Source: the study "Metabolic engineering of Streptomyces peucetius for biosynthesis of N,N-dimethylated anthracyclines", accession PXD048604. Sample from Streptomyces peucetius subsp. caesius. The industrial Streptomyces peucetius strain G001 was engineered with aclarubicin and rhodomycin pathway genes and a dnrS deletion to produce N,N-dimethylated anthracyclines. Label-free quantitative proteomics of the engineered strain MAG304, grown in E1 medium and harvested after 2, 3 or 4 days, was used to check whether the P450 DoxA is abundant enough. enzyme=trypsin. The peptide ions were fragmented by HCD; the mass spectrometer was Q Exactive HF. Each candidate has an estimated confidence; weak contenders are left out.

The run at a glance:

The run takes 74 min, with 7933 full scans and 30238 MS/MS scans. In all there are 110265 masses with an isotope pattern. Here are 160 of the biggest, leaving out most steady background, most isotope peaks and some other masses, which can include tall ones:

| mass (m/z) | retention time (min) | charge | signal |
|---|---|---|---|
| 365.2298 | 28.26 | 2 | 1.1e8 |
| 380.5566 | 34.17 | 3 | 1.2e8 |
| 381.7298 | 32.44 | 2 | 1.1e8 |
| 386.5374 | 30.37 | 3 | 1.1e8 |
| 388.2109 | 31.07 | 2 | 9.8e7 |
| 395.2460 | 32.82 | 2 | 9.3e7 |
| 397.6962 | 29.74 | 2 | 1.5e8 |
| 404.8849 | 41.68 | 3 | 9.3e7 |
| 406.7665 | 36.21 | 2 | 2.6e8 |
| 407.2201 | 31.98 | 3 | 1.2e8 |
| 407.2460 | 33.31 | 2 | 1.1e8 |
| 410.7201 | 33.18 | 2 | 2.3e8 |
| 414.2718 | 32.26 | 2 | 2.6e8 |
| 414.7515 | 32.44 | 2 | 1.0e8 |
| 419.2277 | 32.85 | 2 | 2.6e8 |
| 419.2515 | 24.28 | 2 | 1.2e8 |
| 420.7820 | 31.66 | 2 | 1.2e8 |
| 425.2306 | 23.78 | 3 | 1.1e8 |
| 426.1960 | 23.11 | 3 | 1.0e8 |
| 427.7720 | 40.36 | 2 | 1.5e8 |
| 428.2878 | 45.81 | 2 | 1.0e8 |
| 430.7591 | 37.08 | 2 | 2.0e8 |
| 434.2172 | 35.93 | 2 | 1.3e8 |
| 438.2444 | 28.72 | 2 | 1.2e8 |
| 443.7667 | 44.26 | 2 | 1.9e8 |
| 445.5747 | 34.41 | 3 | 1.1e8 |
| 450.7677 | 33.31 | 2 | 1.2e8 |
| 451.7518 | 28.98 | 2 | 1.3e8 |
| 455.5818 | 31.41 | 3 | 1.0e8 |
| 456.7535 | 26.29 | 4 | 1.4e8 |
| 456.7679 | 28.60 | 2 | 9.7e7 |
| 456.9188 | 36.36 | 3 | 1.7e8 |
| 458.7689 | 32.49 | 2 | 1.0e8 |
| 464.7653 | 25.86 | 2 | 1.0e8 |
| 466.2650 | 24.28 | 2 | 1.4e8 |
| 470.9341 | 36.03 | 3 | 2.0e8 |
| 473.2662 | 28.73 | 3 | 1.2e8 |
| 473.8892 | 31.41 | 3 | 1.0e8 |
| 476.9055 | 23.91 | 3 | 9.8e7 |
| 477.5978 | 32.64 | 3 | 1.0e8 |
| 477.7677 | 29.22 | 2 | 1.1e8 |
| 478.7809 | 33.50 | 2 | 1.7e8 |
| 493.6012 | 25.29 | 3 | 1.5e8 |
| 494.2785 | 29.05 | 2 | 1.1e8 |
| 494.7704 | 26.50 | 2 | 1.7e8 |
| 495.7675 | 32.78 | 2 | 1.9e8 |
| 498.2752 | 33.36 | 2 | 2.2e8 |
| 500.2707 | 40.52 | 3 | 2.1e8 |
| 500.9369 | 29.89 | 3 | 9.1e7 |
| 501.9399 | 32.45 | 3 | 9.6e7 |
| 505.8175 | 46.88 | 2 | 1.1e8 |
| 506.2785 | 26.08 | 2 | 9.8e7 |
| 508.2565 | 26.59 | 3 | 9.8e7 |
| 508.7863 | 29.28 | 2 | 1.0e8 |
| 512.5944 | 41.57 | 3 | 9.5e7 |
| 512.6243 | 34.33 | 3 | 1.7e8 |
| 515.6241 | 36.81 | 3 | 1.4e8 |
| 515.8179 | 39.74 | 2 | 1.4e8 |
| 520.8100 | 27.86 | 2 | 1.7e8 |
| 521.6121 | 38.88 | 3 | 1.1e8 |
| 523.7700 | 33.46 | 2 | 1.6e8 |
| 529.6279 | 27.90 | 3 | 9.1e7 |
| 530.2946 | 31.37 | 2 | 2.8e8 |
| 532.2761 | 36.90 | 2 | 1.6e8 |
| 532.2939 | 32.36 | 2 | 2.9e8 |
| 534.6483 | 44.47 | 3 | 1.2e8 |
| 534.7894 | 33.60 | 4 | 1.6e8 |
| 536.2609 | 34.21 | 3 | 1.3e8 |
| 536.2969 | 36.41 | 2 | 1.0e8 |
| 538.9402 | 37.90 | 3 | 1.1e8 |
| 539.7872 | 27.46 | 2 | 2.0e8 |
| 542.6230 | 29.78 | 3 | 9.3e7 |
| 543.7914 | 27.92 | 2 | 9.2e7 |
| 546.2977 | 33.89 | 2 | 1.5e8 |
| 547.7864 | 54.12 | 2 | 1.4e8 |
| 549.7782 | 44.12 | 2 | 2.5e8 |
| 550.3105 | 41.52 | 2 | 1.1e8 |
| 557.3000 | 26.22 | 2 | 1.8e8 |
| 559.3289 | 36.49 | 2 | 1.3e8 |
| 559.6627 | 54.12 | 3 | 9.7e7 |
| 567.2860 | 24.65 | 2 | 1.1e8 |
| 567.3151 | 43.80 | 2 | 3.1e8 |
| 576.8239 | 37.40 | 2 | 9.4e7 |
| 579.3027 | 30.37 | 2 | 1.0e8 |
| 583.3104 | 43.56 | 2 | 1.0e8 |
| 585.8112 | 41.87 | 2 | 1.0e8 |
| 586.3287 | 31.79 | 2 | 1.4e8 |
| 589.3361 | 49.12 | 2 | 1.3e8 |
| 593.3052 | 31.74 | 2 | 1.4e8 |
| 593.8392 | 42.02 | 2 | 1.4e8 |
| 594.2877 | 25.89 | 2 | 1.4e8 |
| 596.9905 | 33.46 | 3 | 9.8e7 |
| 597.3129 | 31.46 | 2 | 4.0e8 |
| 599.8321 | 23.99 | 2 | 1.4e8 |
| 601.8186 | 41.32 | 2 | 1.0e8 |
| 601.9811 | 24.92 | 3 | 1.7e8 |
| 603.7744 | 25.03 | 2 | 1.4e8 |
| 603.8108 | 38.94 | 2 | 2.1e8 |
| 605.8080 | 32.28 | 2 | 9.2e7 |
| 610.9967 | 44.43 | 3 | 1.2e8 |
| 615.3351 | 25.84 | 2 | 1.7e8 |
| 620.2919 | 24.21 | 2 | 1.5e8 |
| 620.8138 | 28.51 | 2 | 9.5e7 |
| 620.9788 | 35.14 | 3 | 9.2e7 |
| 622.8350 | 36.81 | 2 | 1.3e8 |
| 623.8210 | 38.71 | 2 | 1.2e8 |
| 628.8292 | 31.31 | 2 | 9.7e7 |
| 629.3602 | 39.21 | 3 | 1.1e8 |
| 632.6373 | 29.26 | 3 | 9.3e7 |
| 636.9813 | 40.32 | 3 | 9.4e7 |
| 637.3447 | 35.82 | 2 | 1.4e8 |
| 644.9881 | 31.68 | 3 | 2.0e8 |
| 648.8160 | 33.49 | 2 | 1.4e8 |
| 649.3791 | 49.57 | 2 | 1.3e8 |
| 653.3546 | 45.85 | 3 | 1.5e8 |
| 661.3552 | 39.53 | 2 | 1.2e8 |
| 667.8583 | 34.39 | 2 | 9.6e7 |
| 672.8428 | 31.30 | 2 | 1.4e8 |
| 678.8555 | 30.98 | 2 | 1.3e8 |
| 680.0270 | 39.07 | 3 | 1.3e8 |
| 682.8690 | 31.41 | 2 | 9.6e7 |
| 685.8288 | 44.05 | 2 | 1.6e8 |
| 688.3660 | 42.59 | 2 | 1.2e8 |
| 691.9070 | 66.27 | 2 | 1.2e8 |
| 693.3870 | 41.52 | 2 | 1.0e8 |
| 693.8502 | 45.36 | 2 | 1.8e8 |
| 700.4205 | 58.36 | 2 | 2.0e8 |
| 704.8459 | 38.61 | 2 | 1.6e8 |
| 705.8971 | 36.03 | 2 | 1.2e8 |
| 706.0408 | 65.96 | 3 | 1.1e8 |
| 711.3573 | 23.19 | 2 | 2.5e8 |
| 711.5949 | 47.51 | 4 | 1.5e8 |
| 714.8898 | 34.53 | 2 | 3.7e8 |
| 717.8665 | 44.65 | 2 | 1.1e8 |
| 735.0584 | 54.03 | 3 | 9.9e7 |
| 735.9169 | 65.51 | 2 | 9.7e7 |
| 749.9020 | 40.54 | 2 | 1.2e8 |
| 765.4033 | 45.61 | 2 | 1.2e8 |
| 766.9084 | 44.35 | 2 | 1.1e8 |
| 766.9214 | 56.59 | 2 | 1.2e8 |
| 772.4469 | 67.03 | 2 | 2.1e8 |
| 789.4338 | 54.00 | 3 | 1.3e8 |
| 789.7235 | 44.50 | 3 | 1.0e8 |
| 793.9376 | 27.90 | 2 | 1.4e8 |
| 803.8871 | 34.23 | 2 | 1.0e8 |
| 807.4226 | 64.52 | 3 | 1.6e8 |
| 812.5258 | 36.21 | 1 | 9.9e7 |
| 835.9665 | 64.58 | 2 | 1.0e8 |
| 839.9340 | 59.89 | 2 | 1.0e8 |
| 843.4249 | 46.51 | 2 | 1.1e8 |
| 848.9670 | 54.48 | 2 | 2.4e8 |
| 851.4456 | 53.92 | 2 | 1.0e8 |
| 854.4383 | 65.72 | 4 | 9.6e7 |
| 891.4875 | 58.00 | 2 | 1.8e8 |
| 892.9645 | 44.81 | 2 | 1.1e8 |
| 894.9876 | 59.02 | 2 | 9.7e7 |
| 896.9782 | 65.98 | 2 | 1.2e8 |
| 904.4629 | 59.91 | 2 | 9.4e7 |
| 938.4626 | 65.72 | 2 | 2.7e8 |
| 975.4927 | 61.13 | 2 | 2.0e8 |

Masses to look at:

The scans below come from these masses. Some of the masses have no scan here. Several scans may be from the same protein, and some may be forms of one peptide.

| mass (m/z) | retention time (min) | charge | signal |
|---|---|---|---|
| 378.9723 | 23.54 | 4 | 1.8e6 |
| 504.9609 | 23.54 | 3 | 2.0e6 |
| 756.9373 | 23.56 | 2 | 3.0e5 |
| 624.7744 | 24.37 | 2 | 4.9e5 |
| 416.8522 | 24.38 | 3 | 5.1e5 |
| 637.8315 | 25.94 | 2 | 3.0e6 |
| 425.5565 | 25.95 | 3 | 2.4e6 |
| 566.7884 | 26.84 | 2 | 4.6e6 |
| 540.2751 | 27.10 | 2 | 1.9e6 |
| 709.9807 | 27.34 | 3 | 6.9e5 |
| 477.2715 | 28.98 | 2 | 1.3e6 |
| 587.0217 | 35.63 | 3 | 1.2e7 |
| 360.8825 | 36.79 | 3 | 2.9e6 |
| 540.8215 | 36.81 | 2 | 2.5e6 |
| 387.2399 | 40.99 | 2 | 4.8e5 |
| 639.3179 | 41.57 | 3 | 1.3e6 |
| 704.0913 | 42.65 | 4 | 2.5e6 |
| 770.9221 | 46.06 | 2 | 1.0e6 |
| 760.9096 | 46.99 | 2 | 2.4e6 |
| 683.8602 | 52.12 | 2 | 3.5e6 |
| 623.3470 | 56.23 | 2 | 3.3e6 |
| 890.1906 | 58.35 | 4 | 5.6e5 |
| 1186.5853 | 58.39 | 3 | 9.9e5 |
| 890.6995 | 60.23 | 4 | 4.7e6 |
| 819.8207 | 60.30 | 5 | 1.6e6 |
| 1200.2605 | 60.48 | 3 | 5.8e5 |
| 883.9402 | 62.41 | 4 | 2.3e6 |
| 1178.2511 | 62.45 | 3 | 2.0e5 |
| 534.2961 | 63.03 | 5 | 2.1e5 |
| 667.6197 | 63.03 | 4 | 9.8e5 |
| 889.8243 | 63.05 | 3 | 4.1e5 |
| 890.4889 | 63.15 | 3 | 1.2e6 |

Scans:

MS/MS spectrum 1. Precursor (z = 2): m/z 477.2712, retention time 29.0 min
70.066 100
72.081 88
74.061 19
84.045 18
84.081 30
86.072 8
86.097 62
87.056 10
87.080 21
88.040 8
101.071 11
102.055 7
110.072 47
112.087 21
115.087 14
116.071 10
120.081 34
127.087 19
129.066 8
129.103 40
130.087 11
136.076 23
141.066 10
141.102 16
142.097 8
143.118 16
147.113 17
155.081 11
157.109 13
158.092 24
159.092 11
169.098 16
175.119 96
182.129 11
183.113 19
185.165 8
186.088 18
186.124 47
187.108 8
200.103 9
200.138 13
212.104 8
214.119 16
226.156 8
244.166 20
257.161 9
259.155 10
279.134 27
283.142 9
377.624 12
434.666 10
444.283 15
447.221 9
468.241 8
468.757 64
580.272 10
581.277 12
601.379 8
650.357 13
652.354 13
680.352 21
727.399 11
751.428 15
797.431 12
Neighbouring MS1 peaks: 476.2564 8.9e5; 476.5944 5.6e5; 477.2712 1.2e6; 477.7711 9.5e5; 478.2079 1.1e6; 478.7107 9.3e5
Peptide call: RFGYGVVR - 99%
Assignments: immonium V (72.081); immonium R-NH3 (112.087); immonium F (120.081); immonium Y (136.076); y1-H2O (157.109); y1-NH3 (158.092); y1 (175.119); y2-NH3 (257.161); precursor-NH3^2+ (468.757); b5 (581.277); y6 (650.357); a6 (652.354); b6 (680.352); y7 (797.431)

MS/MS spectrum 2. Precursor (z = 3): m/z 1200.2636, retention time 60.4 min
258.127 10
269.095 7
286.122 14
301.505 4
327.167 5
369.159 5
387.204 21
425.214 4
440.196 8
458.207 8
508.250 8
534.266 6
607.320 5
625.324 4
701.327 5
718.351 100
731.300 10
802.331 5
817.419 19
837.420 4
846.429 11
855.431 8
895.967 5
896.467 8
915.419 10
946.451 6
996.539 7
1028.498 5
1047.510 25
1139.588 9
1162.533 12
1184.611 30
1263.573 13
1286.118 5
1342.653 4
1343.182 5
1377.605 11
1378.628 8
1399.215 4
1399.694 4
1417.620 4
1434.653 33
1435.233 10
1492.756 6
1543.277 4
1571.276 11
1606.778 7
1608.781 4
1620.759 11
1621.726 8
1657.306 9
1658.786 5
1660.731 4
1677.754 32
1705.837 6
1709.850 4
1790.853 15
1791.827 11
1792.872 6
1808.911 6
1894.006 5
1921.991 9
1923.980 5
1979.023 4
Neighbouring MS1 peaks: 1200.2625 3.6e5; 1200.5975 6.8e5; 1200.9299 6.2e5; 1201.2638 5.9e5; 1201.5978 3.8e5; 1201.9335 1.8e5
Peptide call: [Carbamidomethyl]-MPTAGTDALLRPGAQATVIGWGNTDTEVPSFPDR - 70%; or M[Carbamidomethyl]PTAGTDALLRPGAQATVIGWGNTDTEVPSFPDR - 20%
Positional isomers that this scan does not fully resolve.
Assignments under the best match: a2 (258.127); b2 (286.122); internal PTAG (327.167); b3-H2O (369.159); y3 (387.204); internal PGAQA (425.214); b4-H2O (440.196); b4 (458.207); y4 (534.266); y6-NH3 (701.327); y6 (718.351); b7 (731.300); b8 (802.331); y7 (817.419); b17-H2O^2+ (846.429); b17^2+ (855.431); b18-H2O^2+ (895.967); b18-NH3^2+ (896.467); b9 (915.419); y8 (946.451); b10 (1028.498); y9 (1047.510); y10 (1162.533); b11 (1184.611); y11 (1263.573); y24^2+ (1286.118); y25^2+ (1342.653); y12 (1377.605); y26^2+ (1399.215); y13-NH3 (1417.620); y13 (1434.653); y30^2+ (1571.276); b31^2+ (1606.778); y14 (1620.759); y32^2+ (1657.306); y15-NH3 (1660.731); y15 (1677.754); y33^2+ (1705.837); b17 (1709.850); y16 (1790.853); b18 (1808.911); a19 (1894.006); b19 (1921.991); b20 (1979.023)

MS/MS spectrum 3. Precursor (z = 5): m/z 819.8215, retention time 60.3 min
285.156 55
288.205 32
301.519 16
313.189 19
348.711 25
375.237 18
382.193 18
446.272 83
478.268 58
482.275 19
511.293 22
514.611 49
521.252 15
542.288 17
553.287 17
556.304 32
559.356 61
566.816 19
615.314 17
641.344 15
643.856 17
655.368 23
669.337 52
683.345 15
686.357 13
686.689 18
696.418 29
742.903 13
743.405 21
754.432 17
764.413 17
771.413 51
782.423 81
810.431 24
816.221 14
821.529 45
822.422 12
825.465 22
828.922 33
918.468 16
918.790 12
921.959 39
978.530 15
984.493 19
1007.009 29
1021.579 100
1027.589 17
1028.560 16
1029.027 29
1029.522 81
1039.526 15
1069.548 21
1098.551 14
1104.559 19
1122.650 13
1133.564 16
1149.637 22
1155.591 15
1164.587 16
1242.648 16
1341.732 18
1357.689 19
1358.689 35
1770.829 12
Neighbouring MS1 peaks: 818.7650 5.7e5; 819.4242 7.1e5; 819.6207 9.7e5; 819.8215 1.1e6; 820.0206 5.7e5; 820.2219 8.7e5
Peptide call: LSSLMHLPVTYVWTHDSIGLGEDGPTHQPVEHLASLR selected as M+2 - 90%; or LSALM[Oxidation]HLPVTYVWTHDSIGLGEDGPTHQPVEHLASLR selected as M+2 - 10%
Another sequence also explains some of the peaks.
Assignments under the best match: y2 (288.205); y6^2+ (348.711); y3 (375.237); internal LMH (382.193); y4 (446.272); y9^2+ (511.293); y14^3+ (514.611); y5 (559.356); y10-NH3^2+ (566.816); a6 (641.344); y11^2+ (643.856); b6 (669.337); y6 (696.418); y13^2+ (742.903); y13^2+ M+1 (743.405); a7 (754.432); b13^2+ (764.413); y14^2+ (771.413); b7 (782.423); y23^3+ (822.422); y7 (825.465); y15^2+ (828.922); y17^2+ (921.959); b9 (978.530); b17^2+ (984.493); y19^2+ (1007.009); y9 (1021.579); b19^2+ (1069.548); y21-NH3^2+ (1098.551); y30^3+ (1104.559); y10 (1149.637); y22-H2O^2+ (1155.591); y22^2+ (1164.587); b11 (1242.648); b12 (1341.732)

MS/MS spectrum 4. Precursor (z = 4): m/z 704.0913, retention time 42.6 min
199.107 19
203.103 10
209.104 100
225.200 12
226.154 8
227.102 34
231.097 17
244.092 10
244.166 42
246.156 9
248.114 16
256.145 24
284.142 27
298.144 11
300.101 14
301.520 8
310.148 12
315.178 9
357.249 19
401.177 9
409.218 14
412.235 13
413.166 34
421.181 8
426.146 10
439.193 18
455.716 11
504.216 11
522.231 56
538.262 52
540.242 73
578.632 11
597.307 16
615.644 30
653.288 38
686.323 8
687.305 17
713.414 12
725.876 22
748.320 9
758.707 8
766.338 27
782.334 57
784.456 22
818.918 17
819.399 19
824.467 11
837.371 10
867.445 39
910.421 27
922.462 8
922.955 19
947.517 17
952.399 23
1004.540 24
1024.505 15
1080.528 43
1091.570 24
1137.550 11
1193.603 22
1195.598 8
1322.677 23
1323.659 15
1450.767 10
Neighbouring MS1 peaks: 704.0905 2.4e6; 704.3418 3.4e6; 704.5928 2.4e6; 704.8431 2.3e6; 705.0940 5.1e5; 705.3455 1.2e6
Peptide call: HATETPEADQPWKELGLKEDEYAR - 99%
Assignments: internal TP (199.107); internal TE-CO (203.103); b2 (209.104); internal PE (227.102); internal TE (231.097); internal DQ (244.092); y2 (246.156); b3 (310.148); y3 (409.218); internal PWK (412.235); internal PEAD (413.166); b4-H2O (421.181); b4 (439.193); y7^2+ (455.716); b5-H2O (522.231); y4 (538.262); b5 (540.242); y14^3+ (578.632); y10^2+ (597.307); y5 (653.288); y12^2+ (725.876); b7-H2O (748.320); y19^3+ (758.707); b7 (766.338); y6 (782.334); y13^2+ (818.918); b8 (837.371); y14^2+ (867.445); y7 (910.421); y15-H2O^2+ (922.462); y15-NH3^2+ (922.955); b9 (952.399); y17^2+ (1024.505); y9 (1080.528); y19^2+ (1137.550); y10 (1193.603); y11 (1322.677); y12 (1450.767)

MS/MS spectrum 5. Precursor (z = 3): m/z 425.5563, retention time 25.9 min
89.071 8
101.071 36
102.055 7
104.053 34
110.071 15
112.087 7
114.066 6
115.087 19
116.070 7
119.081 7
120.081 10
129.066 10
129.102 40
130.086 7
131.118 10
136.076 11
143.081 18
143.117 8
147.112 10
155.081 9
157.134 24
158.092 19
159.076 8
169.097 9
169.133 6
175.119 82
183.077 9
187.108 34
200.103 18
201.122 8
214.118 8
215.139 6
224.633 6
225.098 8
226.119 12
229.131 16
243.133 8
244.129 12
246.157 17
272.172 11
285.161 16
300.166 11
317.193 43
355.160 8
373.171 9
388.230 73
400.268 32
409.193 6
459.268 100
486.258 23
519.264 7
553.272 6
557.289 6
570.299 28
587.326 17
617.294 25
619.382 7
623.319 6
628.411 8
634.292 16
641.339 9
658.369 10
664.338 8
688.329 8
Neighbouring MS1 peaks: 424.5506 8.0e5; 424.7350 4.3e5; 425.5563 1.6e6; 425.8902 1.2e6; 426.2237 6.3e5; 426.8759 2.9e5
Peptide call: DKELMAQAAAAR - 98%
Assignments: immonium Q (101.071); immonium E (102.055); immonium M (104.053); immonium R-NH3 (112.087); internal AA-CO (115.087); internal AA (143.081); y1-NH3 (158.092); y1 (175.119); internal AQ (200.103); internal AAA (214.118); internal EL-CO (215.139); b2-H2O (226.119); y2-NH3 (229.131); internal EL (243.133); b2 (244.129); y2 (246.157); y3-NH3 (300.166); y3 (317.193); b3-H2O (355.160); b3 (373.171); y4 (388.230); y5 (459.268); b4 (486.258); y6-NH3 (570.299); y6 (587.326); b5 (617.294); y7-NH3 (641.339); y7 (658.369); b6 (688.329)

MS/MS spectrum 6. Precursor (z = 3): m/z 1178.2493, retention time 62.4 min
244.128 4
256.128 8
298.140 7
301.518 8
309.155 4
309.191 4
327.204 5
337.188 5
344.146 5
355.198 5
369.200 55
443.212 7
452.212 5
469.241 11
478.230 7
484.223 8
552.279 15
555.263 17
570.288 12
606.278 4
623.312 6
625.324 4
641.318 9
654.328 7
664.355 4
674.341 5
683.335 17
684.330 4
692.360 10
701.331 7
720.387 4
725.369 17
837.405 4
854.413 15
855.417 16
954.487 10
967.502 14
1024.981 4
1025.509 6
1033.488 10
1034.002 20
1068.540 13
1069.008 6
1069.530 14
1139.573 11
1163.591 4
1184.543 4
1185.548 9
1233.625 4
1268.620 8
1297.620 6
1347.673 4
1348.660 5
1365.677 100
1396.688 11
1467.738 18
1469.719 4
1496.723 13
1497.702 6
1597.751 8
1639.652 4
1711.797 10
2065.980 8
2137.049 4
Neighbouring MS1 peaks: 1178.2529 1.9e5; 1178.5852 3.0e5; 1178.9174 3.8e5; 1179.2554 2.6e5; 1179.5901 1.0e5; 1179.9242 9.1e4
Peptide call: AYKDTLYVDDLVAPGTVNTMPEATLEAVADHGR - 99%
Assignments: internal KD (244.128); internal PGT (256.128); internal PEA (298.140); internal DDL (344.146); internal PGTV (355.198); y3 (369.200); internal VDDL (443.212); b8-NH3^2+ (469.241); b4 (478.230); y4 (484.223); y5 (555.263); y11^2+ (570.288); y6 (654.328); b6-H2O (674.341); y13^2+ (683.335); b6 (692.360); y7 (725.369); b7-H2O (837.405); y8 (854.413); b7 (855.417); b8 (954.487); y9 (967.502); y20-NH3^2+ (1024.981); y20^2+ (1033.488); y10 (1068.540); y21^2+ (1069.008); b9 (1069.530); y11 (1139.573); b10 (1184.543); y12 (1268.620); b11 (1297.620); y13-H2O (1347.673); y13-NH3 (1348.660); y13 (1365.677); b12 (1396.688); b13 (1467.738); y14 (1496.723); y15 (1597.751); y16 (1711.797); y20 (2065.980); y21 (2137.049)

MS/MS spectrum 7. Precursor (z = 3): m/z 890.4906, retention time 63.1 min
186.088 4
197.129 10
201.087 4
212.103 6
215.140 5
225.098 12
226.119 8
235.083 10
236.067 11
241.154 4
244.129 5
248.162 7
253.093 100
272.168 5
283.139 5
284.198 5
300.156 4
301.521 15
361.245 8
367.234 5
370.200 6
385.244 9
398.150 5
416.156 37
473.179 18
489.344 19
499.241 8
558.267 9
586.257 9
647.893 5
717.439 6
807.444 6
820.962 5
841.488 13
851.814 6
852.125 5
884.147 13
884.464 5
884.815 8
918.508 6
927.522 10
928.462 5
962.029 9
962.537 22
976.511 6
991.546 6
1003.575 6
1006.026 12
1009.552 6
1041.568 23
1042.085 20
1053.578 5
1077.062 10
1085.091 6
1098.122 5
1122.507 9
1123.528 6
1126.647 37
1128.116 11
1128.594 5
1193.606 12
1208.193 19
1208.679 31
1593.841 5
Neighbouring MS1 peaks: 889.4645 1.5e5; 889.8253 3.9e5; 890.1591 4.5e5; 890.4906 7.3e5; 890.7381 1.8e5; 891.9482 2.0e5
Peptide call: DHYGITQLVARPGTAAAEVLDKLTK selected as M+2 - 90%
Assignments: internal IT-H2O (197.129); internal AE (201.087); internal IT (215.140); a2 (225.098); b2-H2O (235.083); internal DK (244.129); y2 (248.162); b2 (253.093); internal LVA (284.198); internal AEV (300.156); y3 (361.245); b3-H2O (398.150); b3 (416.156); b4 (473.179); y4 (489.344); a5 (558.267); b5 (586.257); y6 (717.439); y16^2+ (820.962); precursor-NH3^3+ (884.147); b8 (928.462); y21^2+ (1098.122); y22^2+ (1126.647); y23^2+ (1208.193)

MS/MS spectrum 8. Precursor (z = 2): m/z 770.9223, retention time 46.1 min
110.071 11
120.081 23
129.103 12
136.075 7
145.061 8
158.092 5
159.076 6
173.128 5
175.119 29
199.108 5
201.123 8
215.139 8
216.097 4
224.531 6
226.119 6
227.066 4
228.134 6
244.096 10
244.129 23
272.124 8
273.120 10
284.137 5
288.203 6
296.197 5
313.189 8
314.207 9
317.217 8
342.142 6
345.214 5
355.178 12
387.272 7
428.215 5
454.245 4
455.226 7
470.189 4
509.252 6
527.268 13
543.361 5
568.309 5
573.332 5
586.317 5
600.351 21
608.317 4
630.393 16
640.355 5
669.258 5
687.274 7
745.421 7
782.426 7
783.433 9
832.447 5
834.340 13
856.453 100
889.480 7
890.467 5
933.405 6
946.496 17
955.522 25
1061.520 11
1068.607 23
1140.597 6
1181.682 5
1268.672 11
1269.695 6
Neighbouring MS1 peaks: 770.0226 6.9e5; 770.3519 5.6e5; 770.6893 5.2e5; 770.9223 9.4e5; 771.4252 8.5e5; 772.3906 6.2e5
Peptide call: SGQSLLVPGELSPTR - 99%
Assignments: b2 (145.061); y1-NH3 (158.092); y1 (175.119); b3 (273.120); internal SLL-H2O (296.197); internal SLL (314.207); b4-H2O (342.142); b5-H2O (455.226); b6-H2O (568.309); y5 (573.332); b6 (586.317); y8 (856.453); y9 (955.522); y10 (1068.607); y11 (1181.682)

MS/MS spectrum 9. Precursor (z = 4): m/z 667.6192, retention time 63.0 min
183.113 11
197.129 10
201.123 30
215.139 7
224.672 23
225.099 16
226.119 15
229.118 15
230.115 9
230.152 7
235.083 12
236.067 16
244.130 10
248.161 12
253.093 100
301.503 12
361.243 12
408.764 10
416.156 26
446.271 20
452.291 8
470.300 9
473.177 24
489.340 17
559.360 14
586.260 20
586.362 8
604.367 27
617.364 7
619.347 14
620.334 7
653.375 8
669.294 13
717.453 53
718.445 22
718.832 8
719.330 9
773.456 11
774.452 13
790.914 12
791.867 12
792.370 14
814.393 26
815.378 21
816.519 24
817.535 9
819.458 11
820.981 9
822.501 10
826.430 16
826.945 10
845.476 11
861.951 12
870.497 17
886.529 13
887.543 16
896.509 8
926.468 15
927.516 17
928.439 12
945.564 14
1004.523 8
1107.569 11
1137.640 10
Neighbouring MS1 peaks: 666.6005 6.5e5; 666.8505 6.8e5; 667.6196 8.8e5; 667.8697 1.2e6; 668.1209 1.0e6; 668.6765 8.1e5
Peptide call: DHYGITQLVARPGTAAAEVLDKLTK - 99%
Assignments: internal IT-H2O (197.129); internal EV-CO (201.123); internal IT (215.139); a2 (225.099); internal EV (229.118); internal TQ (230.115); y2-H2O (230.152); b2-H2O (235.083); internal DK (244.130); y2 (248.161); b2 (253.093); y3 (361.243); y7^2+ (408.764); b3 (416.156); internal LDKL (470.300); b4 (473.177); y4 (489.340); b5 (586.260); y5-H2O (586.362); y5 (604.367); b6-H2O (669.294); y6 (717.453); b15^2+ (790.914); b7 (815.378); y7 (816.519); b16^2+ (826.430); b17^2+ (861.951); y17^2+ (870.497); b18^2+ (926.468); y8 (945.564)

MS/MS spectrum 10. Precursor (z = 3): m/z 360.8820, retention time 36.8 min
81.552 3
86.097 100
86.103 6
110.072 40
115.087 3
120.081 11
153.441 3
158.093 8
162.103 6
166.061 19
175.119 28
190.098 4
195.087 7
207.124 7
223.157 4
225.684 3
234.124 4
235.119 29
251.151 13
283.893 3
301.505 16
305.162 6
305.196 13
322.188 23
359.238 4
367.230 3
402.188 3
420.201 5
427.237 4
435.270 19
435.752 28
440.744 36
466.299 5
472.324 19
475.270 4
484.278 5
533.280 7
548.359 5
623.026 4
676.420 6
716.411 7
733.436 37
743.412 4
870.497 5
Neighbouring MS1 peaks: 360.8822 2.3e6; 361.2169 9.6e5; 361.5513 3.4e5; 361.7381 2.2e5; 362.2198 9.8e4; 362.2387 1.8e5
Peptide call: IPHGQILFR - 99%
Assignments: immonium L/I (86.097); immonium H (110.072); immonium F (120.081); y1-NH3 (158.093); y1 (175.119); internal HG (195.087); internal PH-CO (207.124); internal PH (235.119); y2-NH3 (305.162); y2 (322.188); internal PHGQ (420.201); y7-NH3^2+ (427.237); y3 (435.270); y7^2+ (435.752); y8^2+ (484.278); b5 (533.280); y4 (548.359); y5 (676.420); y6-NH3 (716.411); y6 (733.436); y7 (870.497)

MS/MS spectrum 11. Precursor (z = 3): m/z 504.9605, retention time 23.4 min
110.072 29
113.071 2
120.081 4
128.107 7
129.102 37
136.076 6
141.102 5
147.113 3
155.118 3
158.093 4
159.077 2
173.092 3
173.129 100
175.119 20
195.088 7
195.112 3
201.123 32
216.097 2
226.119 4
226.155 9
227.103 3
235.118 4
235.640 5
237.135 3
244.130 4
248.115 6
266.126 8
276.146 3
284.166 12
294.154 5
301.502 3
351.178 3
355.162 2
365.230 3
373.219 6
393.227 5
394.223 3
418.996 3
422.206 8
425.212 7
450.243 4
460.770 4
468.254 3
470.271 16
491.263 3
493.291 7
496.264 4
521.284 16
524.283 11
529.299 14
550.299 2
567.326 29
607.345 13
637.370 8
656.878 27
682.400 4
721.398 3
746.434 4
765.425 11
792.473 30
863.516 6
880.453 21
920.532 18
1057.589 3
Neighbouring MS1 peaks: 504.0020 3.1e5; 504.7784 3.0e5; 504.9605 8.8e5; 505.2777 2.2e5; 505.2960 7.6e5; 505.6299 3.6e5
Peptide call: TVVGVHGAPKPPPTR - 99%
Assignments: immonium H (110.072); y1-NH3 (158.093); a2 (173.129); y1 (175.119); internal HG (195.088); internal PP (195.112); b2 (201.123); internal GAP (226.119); internal PK (226.155); y4^2+ (235.640); internal VH (237.135); internal HGA (266.126); y5^2+ (284.166); internal GVH (294.154); internal GVHG (351.178); y3 (373.219); internal VGVH (393.227); y9^2+ (460.770); y4 (470.271); y10^2+ (529.299); y5-NH3 (550.299); y5 (567.326); y12^2+ (607.345); y13^2+ (656.878); b8 (721.398); y7 (792.473); y8 (863.516); y9 (920.532); y10 (1057.589)

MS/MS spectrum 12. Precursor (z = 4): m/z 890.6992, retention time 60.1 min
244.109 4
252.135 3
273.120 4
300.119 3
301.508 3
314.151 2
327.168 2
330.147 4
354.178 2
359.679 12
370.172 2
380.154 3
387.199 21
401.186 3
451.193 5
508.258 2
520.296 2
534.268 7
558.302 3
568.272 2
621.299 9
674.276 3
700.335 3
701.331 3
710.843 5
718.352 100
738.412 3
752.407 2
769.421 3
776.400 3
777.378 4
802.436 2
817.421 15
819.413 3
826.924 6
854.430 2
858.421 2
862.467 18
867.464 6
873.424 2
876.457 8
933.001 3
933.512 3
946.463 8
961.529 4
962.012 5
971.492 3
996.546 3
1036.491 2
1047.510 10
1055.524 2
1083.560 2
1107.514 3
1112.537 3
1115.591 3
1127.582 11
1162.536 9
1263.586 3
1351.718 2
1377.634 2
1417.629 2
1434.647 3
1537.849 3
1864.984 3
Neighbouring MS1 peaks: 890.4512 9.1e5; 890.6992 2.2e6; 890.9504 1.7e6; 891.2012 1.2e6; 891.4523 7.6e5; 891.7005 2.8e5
Peptide call: MPTAGTDALLRPGAQATVIGW[Oxidation]GNTDTEVPSFPDR selected as M+2 - 90%
Assignments: y2-NH3 (273.120); internal PTAG (327.168); b3 (330.147); internal PGAQ (354.178); y6^2+ (359.679); y3-NH3 (370.172); y3 (387.199); b4 (401.186); y4 (534.268); y5 (621.299); b7 (674.276); y6-H2O (700.335); y6-NH3 (701.331); y6 (718.352); b16^2+ (776.400); y7 (817.421); b17^2+ (826.924); b18^2+ (876.457); b19^2+ (933.001); y8 (946.463); b10 (971.492); y9 (1047.510); b11 (1127.582); y10 (1162.536); y11 (1263.586); y12 (1377.634); y13-NH3 (1417.629); y13 (1434.647); b19 (1864.984)

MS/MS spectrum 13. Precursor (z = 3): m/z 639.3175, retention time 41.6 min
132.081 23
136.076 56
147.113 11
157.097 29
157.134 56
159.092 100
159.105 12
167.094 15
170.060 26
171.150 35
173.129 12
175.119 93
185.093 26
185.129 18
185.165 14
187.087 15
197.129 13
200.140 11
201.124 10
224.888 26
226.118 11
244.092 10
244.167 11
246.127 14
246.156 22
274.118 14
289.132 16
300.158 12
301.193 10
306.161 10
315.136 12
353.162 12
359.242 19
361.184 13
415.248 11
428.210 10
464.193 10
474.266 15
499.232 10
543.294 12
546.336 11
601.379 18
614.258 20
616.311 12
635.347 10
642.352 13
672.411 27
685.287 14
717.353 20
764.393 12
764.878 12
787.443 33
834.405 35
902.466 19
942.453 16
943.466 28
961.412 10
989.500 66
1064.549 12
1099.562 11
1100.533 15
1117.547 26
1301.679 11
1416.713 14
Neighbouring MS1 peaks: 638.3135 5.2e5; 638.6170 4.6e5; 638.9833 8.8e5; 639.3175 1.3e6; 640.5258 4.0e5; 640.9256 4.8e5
Peptide call: no peptide assigned

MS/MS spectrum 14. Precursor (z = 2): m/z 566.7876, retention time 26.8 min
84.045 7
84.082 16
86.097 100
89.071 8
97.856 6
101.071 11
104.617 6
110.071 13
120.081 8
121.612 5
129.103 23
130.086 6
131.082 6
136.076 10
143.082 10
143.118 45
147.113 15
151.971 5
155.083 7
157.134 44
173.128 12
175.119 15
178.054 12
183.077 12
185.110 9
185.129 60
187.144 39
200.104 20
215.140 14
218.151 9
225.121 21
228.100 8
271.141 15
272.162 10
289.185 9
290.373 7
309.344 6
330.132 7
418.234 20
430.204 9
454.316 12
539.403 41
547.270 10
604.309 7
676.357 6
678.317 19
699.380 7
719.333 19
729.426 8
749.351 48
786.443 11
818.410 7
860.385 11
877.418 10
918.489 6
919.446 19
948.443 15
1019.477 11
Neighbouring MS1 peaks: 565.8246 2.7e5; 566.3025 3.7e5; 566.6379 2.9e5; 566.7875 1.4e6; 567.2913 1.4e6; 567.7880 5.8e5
Peptide call: IAAQAMEEAAK - 99%
Assignments: immonium E-H2O (84.045); immonium K-NH3 (84.082); immonium L/I (86.097); immonium Q (101.071); y1-H2O (129.103); y1-NH3 (130.086); internal AA (143.082); y1 (147.113); a2 (157.134); b2 (185.129); internal AQ (200.104); y2 (218.151); internal AAQ (271.141); y3-NH3 (272.162); y3 (289.185); internal EEA (330.132); y4 (418.234); y8-H2O^2+ (430.204); y5 (547.270); y6 (678.317); y7 (749.351); y8-NH3 (860.385); y8 (877.418); y9 (948.443); y10 (1019.477)

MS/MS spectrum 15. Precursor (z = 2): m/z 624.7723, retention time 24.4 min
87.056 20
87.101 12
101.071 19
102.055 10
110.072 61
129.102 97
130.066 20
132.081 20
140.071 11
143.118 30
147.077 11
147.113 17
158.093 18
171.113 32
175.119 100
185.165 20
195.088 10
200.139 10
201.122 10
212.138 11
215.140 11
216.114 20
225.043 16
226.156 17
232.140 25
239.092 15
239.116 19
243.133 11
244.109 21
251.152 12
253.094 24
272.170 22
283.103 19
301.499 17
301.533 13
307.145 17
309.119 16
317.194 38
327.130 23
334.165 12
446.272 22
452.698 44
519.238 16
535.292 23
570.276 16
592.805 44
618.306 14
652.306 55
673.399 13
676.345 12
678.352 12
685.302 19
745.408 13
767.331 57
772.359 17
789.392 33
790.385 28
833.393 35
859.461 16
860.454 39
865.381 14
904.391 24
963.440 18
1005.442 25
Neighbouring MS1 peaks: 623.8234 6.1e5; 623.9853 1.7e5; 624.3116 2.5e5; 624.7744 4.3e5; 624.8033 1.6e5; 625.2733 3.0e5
Peptide call: GWTHDYGDAAR - 99%
Assignments: immonium H (110.072); y1-NH3 (158.093); y1 (175.119); a2 (216.114); b2 (244.109); y3 (317.194); y8^2+ (452.698); y6 (652.306); y7 (767.331); y8 (904.391); y9 (1005.442)

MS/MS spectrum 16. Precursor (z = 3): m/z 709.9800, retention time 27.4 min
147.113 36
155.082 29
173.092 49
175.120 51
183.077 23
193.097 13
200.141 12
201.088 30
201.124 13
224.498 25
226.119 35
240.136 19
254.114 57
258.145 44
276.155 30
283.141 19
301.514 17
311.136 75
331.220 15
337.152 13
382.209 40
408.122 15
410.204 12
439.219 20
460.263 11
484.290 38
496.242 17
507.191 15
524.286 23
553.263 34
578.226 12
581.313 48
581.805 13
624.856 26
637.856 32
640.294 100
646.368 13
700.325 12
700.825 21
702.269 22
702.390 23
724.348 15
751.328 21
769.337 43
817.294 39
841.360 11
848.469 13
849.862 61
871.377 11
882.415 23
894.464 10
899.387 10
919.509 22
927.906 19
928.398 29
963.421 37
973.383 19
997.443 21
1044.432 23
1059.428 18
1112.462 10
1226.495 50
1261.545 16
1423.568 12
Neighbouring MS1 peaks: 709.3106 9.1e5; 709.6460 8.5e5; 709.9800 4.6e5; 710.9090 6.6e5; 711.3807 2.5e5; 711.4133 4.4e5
Peptide call: EAAGVGERDEDDLESGGYEK selected as M+2 - 99%
Assignments: y1 (147.113); a2 (173.092); b2-H2O (183.077); b2 (201.088); b3-H2O (254.114); y2-H2O (258.145); y2 (276.155); b4-H2O (311.136); b5-H2O (410.204); y3 (439.219); y4 (496.242); y5 (553.263); y6 (640.294); y7-H2O (751.328); y7 (769.337); y15-NH3^2+ (841.360); y15^2+ (849.862); y8 (882.415); y16^2+ (899.387); y17^2+ (927.906); y18^2+ (963.421); y9 (997.443); y10 (1112.462); b12-H2O (1226.495)

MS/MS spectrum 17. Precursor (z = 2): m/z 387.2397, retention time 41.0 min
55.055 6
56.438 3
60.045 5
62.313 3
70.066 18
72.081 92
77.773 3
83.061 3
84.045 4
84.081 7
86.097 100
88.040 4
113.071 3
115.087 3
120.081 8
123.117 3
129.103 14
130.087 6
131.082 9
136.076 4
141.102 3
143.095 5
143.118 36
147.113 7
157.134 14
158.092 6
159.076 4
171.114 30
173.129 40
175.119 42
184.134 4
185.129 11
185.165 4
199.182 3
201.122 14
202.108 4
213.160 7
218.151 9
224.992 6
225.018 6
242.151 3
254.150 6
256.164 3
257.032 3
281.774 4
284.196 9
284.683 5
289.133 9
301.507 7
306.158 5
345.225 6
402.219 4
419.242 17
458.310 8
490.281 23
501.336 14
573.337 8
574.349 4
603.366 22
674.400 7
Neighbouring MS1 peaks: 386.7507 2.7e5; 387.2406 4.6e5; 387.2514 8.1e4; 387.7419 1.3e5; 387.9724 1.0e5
Peptide call: VALALMR - 99%
Assignments: immonium V (72.081); immonium L/I (86.097); a2 (143.118); internal AL-CO (157.134); y1-NH3 (158.092); b2 (171.114); y1 (175.119); internal AL (185.129); internal ALA (256.164); b3 (284.196); y2-NH3 (289.133); y2 (306.158); y3-NH3 (402.219); y3 (419.242); y4 (490.281); y5 (603.366); y6 (674.400)

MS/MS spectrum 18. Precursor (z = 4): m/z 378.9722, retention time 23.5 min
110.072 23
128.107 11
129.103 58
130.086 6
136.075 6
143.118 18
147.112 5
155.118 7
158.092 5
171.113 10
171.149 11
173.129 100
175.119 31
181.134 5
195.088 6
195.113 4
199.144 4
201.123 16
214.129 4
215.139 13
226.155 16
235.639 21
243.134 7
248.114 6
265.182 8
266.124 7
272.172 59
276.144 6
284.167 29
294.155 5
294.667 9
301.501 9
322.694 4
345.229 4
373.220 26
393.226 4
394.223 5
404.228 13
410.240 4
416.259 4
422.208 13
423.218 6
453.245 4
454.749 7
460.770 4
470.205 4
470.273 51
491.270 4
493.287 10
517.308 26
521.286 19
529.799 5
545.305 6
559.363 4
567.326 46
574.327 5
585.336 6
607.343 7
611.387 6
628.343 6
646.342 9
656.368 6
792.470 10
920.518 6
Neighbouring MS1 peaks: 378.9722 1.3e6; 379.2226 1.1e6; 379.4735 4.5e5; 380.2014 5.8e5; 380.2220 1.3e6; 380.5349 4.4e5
The same neutral mass as scan 11, in a different charge state and at about the same time. Shared peaks include scan 11's y3, y4, y4^2+, y5, y5^2+, y7, y9^2+ and y12^2+.
Peptide call: TVVGVHGAPKPPPTR - 99%
Assignments: immonium H (110.072); y1-NH3 (158.092); internal VV-CO (171.149); a2 (173.129); y1 (175.119); internal HG (195.088); internal PP (195.113); internal VV (199.144); b2 (201.123); internal PK (226.155); y4^2+ (235.639); internal HGA (266.124); y5^2+ (284.167); internal GVH (294.155); y3 (373.220); internal VGVH (393.226); y4-NH3 (453.245); y9^2+ (460.770); y4 (470.273); y5 (567.326); y12^2+ (607.343); y7 (792.470)

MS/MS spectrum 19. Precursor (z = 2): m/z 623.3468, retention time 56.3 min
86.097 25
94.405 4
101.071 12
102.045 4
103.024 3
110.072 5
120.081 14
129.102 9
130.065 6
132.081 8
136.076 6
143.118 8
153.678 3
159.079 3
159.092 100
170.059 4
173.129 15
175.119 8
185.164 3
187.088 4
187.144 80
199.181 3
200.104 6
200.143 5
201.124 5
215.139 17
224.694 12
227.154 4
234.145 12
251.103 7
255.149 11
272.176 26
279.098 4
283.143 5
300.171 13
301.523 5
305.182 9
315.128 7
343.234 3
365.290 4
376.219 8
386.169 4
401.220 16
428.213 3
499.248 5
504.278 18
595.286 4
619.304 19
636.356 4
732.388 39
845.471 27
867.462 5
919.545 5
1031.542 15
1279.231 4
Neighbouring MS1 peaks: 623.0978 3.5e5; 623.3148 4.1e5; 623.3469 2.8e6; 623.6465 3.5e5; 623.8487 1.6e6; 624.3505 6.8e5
Peptide call: TLWLLDGAAASK - 99%
Assignments: immonium L/I (86.097); y1-H2O (129.102); immonium W (159.092); a2 (187.144); internal GAA (200.104); b2 (215.139); y2 (234.145); internal LW-CO (272.176); internal LW (300.171); y3 (305.182); internal DGAA (315.128); y4 (376.219); b3 (401.220); y6 (504.278); y7 (619.304); y8 (732.388); y9 (845.471); y10 (1031.542)

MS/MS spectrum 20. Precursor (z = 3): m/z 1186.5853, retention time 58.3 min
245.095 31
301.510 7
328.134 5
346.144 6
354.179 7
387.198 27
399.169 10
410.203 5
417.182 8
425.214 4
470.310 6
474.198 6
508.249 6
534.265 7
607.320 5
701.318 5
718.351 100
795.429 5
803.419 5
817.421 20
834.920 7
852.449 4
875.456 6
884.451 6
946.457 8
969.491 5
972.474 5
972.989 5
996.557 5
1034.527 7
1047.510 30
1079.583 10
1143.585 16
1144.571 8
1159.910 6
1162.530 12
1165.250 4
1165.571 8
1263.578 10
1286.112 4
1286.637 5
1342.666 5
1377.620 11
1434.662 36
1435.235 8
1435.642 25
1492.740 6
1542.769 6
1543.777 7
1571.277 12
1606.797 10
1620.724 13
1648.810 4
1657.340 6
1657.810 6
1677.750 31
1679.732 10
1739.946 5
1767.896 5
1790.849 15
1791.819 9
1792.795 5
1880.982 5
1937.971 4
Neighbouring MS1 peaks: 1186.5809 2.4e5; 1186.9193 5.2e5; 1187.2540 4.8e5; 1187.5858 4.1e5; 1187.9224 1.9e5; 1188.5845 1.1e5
Peptide call: M[Oxidation]PTAGTDALLRPGAQATVIGWGNTDTEVPSFPDR - 99%
Assignments: b2 (245.095); b3-H2O (328.134); b3 (346.144); internal PGAQ (354.179); y3 (387.198); b4-H2O (399.169); b5-CH4SO (410.203); b4 (417.182); internal PGAQA (425.214); b5 (474.198); y4 (534.265); y6-NH3 (701.318); y6 (718.351); y7 (817.421); b17^2+ (834.920); b18-H2O^2+ (875.456); b18^2+ (884.451); y8 (946.457); b20^2+ (969.491); y9 (1047.510); b11-CH4SO (1079.583); b11 (1143.585); y10 (1162.530); precursor-CH4SO^3+ (1165.250); y11 (1263.578); y24^2+ (1286.112); y25^2+ (1342.666); y12 (1377.620); y13 (1434.662); y29^2+ (1542.769); y30^2+ (1571.277); y31^2+ (1606.797); y14 (1620.724); y32-NH3^2+ (1648.810); y32^2+ (1657.340); y15 (1677.750); b18 (1767.896); y16 (1790.849); b19 (1880.982)

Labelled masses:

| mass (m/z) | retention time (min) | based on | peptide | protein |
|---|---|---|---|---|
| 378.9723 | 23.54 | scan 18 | TVVGVHGAPKPPPTR | pgl |
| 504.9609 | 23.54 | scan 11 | TVVGVHGAPKPPPTR | pgl |
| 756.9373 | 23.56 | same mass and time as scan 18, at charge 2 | TVVGVHGAPKPPPTR | pgl |
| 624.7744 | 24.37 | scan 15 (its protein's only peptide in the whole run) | GWTHDYGDAAR | Uncharacterized protein (A0ABY6I945) (rests on one peptide) |
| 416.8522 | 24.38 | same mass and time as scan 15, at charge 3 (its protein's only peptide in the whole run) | GWTHDYGDAAR | Uncharacterized protein (A0ABY6I945) (rests on one peptide) |
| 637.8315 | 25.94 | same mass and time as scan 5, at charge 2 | DKELMAQAAAAR | pgl |
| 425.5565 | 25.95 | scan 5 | DKELMAQAAAAR | pgl |
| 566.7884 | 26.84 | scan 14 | IAAQAMEEAAK | map |
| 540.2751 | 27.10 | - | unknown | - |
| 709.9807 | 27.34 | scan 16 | EAAGVGERDEDDLESGGYEK selected as M+2 | 6-phospho-beta-glucosidase (A0ABY6IIZ9) |
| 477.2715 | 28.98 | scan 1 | RFGYGVVR | map |
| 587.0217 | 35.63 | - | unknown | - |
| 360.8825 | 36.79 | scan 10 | IPHGQILFR | - |
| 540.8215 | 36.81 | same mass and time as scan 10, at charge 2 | IPHGQILFR | - |
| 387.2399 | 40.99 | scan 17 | VALALMR | 6-phospho-beta-glucosidase (A0ABY6IIZ9) |
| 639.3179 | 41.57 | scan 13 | unknown | - |
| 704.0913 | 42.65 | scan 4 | HATETPEADQPWKELGLKEDEYAR | - |
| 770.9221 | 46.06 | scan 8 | SGQSLLVPGELSPTR | map |
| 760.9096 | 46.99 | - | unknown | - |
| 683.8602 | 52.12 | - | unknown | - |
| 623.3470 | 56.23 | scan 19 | TLWLLDGAAASK | pgl |
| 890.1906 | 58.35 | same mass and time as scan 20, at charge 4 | M[Oxidation]PTAGTDALLRPGAQATVIGWGNTDTEVPSFPDR | - |
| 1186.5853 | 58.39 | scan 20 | M[Oxidation]PTAGTDALLRPGAQATVIGWGNTDTEVPSFPDR | - |
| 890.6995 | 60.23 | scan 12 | MPTAGTDALLRPGAQATVIGW[Oxidation]GNTDTEVPSFPDR selected as M+2 | - |
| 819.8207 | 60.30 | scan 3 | LSSLMHLPVTYVWTHDSIGLGEDGPTHQPVEHLASLR selected as M+2 | - |
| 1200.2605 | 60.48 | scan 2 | [Carbamidomethyl]-MPTAGTDALLRPGAQATVIGWGNTDTEVPSFPDR (site uncertain) | - |
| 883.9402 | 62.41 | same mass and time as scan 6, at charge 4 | AYKDTLYVDDLVAPGTVNTMPEATLEAVADHGR | - |
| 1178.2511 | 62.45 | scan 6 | AYKDTLYVDDLVAPGTVNTMPEATLEAVADHGR | - |
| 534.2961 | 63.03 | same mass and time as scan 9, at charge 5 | DHYGITQLVARPGTAAAEVLDKLTK | - |
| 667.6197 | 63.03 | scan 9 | DHYGITQLVARPGTAAAEVLDKLTK | - |
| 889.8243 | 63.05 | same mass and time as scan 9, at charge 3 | DHYGITQLVARPGTAAAEVLDKLTK | - |
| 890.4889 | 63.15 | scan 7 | DHYGITQLVARPGTAAAEVLDKLTK selected as M+2 | - |

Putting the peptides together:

- Scans 1, 8 and 14: 3 peptides of Methionine aminopeptidase (map, A0ABY6I483). These scans cover residues 2-16, 56-66 and 193-200 of its 285 residues.
- Scans 5, 11, 18 and 19: 3 peptides of 6-phosphogluconolactonase (pgl, A0ABY6I3N1). These scans cover residues 12-23, 175-189 and 239-250 of its 261 residues.
- Scans 16 and 17: 2 peptides of 6-phospho-beta-glucosidase (OGH68_32310, A0ABY6IIZ9). These scans cover residues 308-334 of its 448 residues.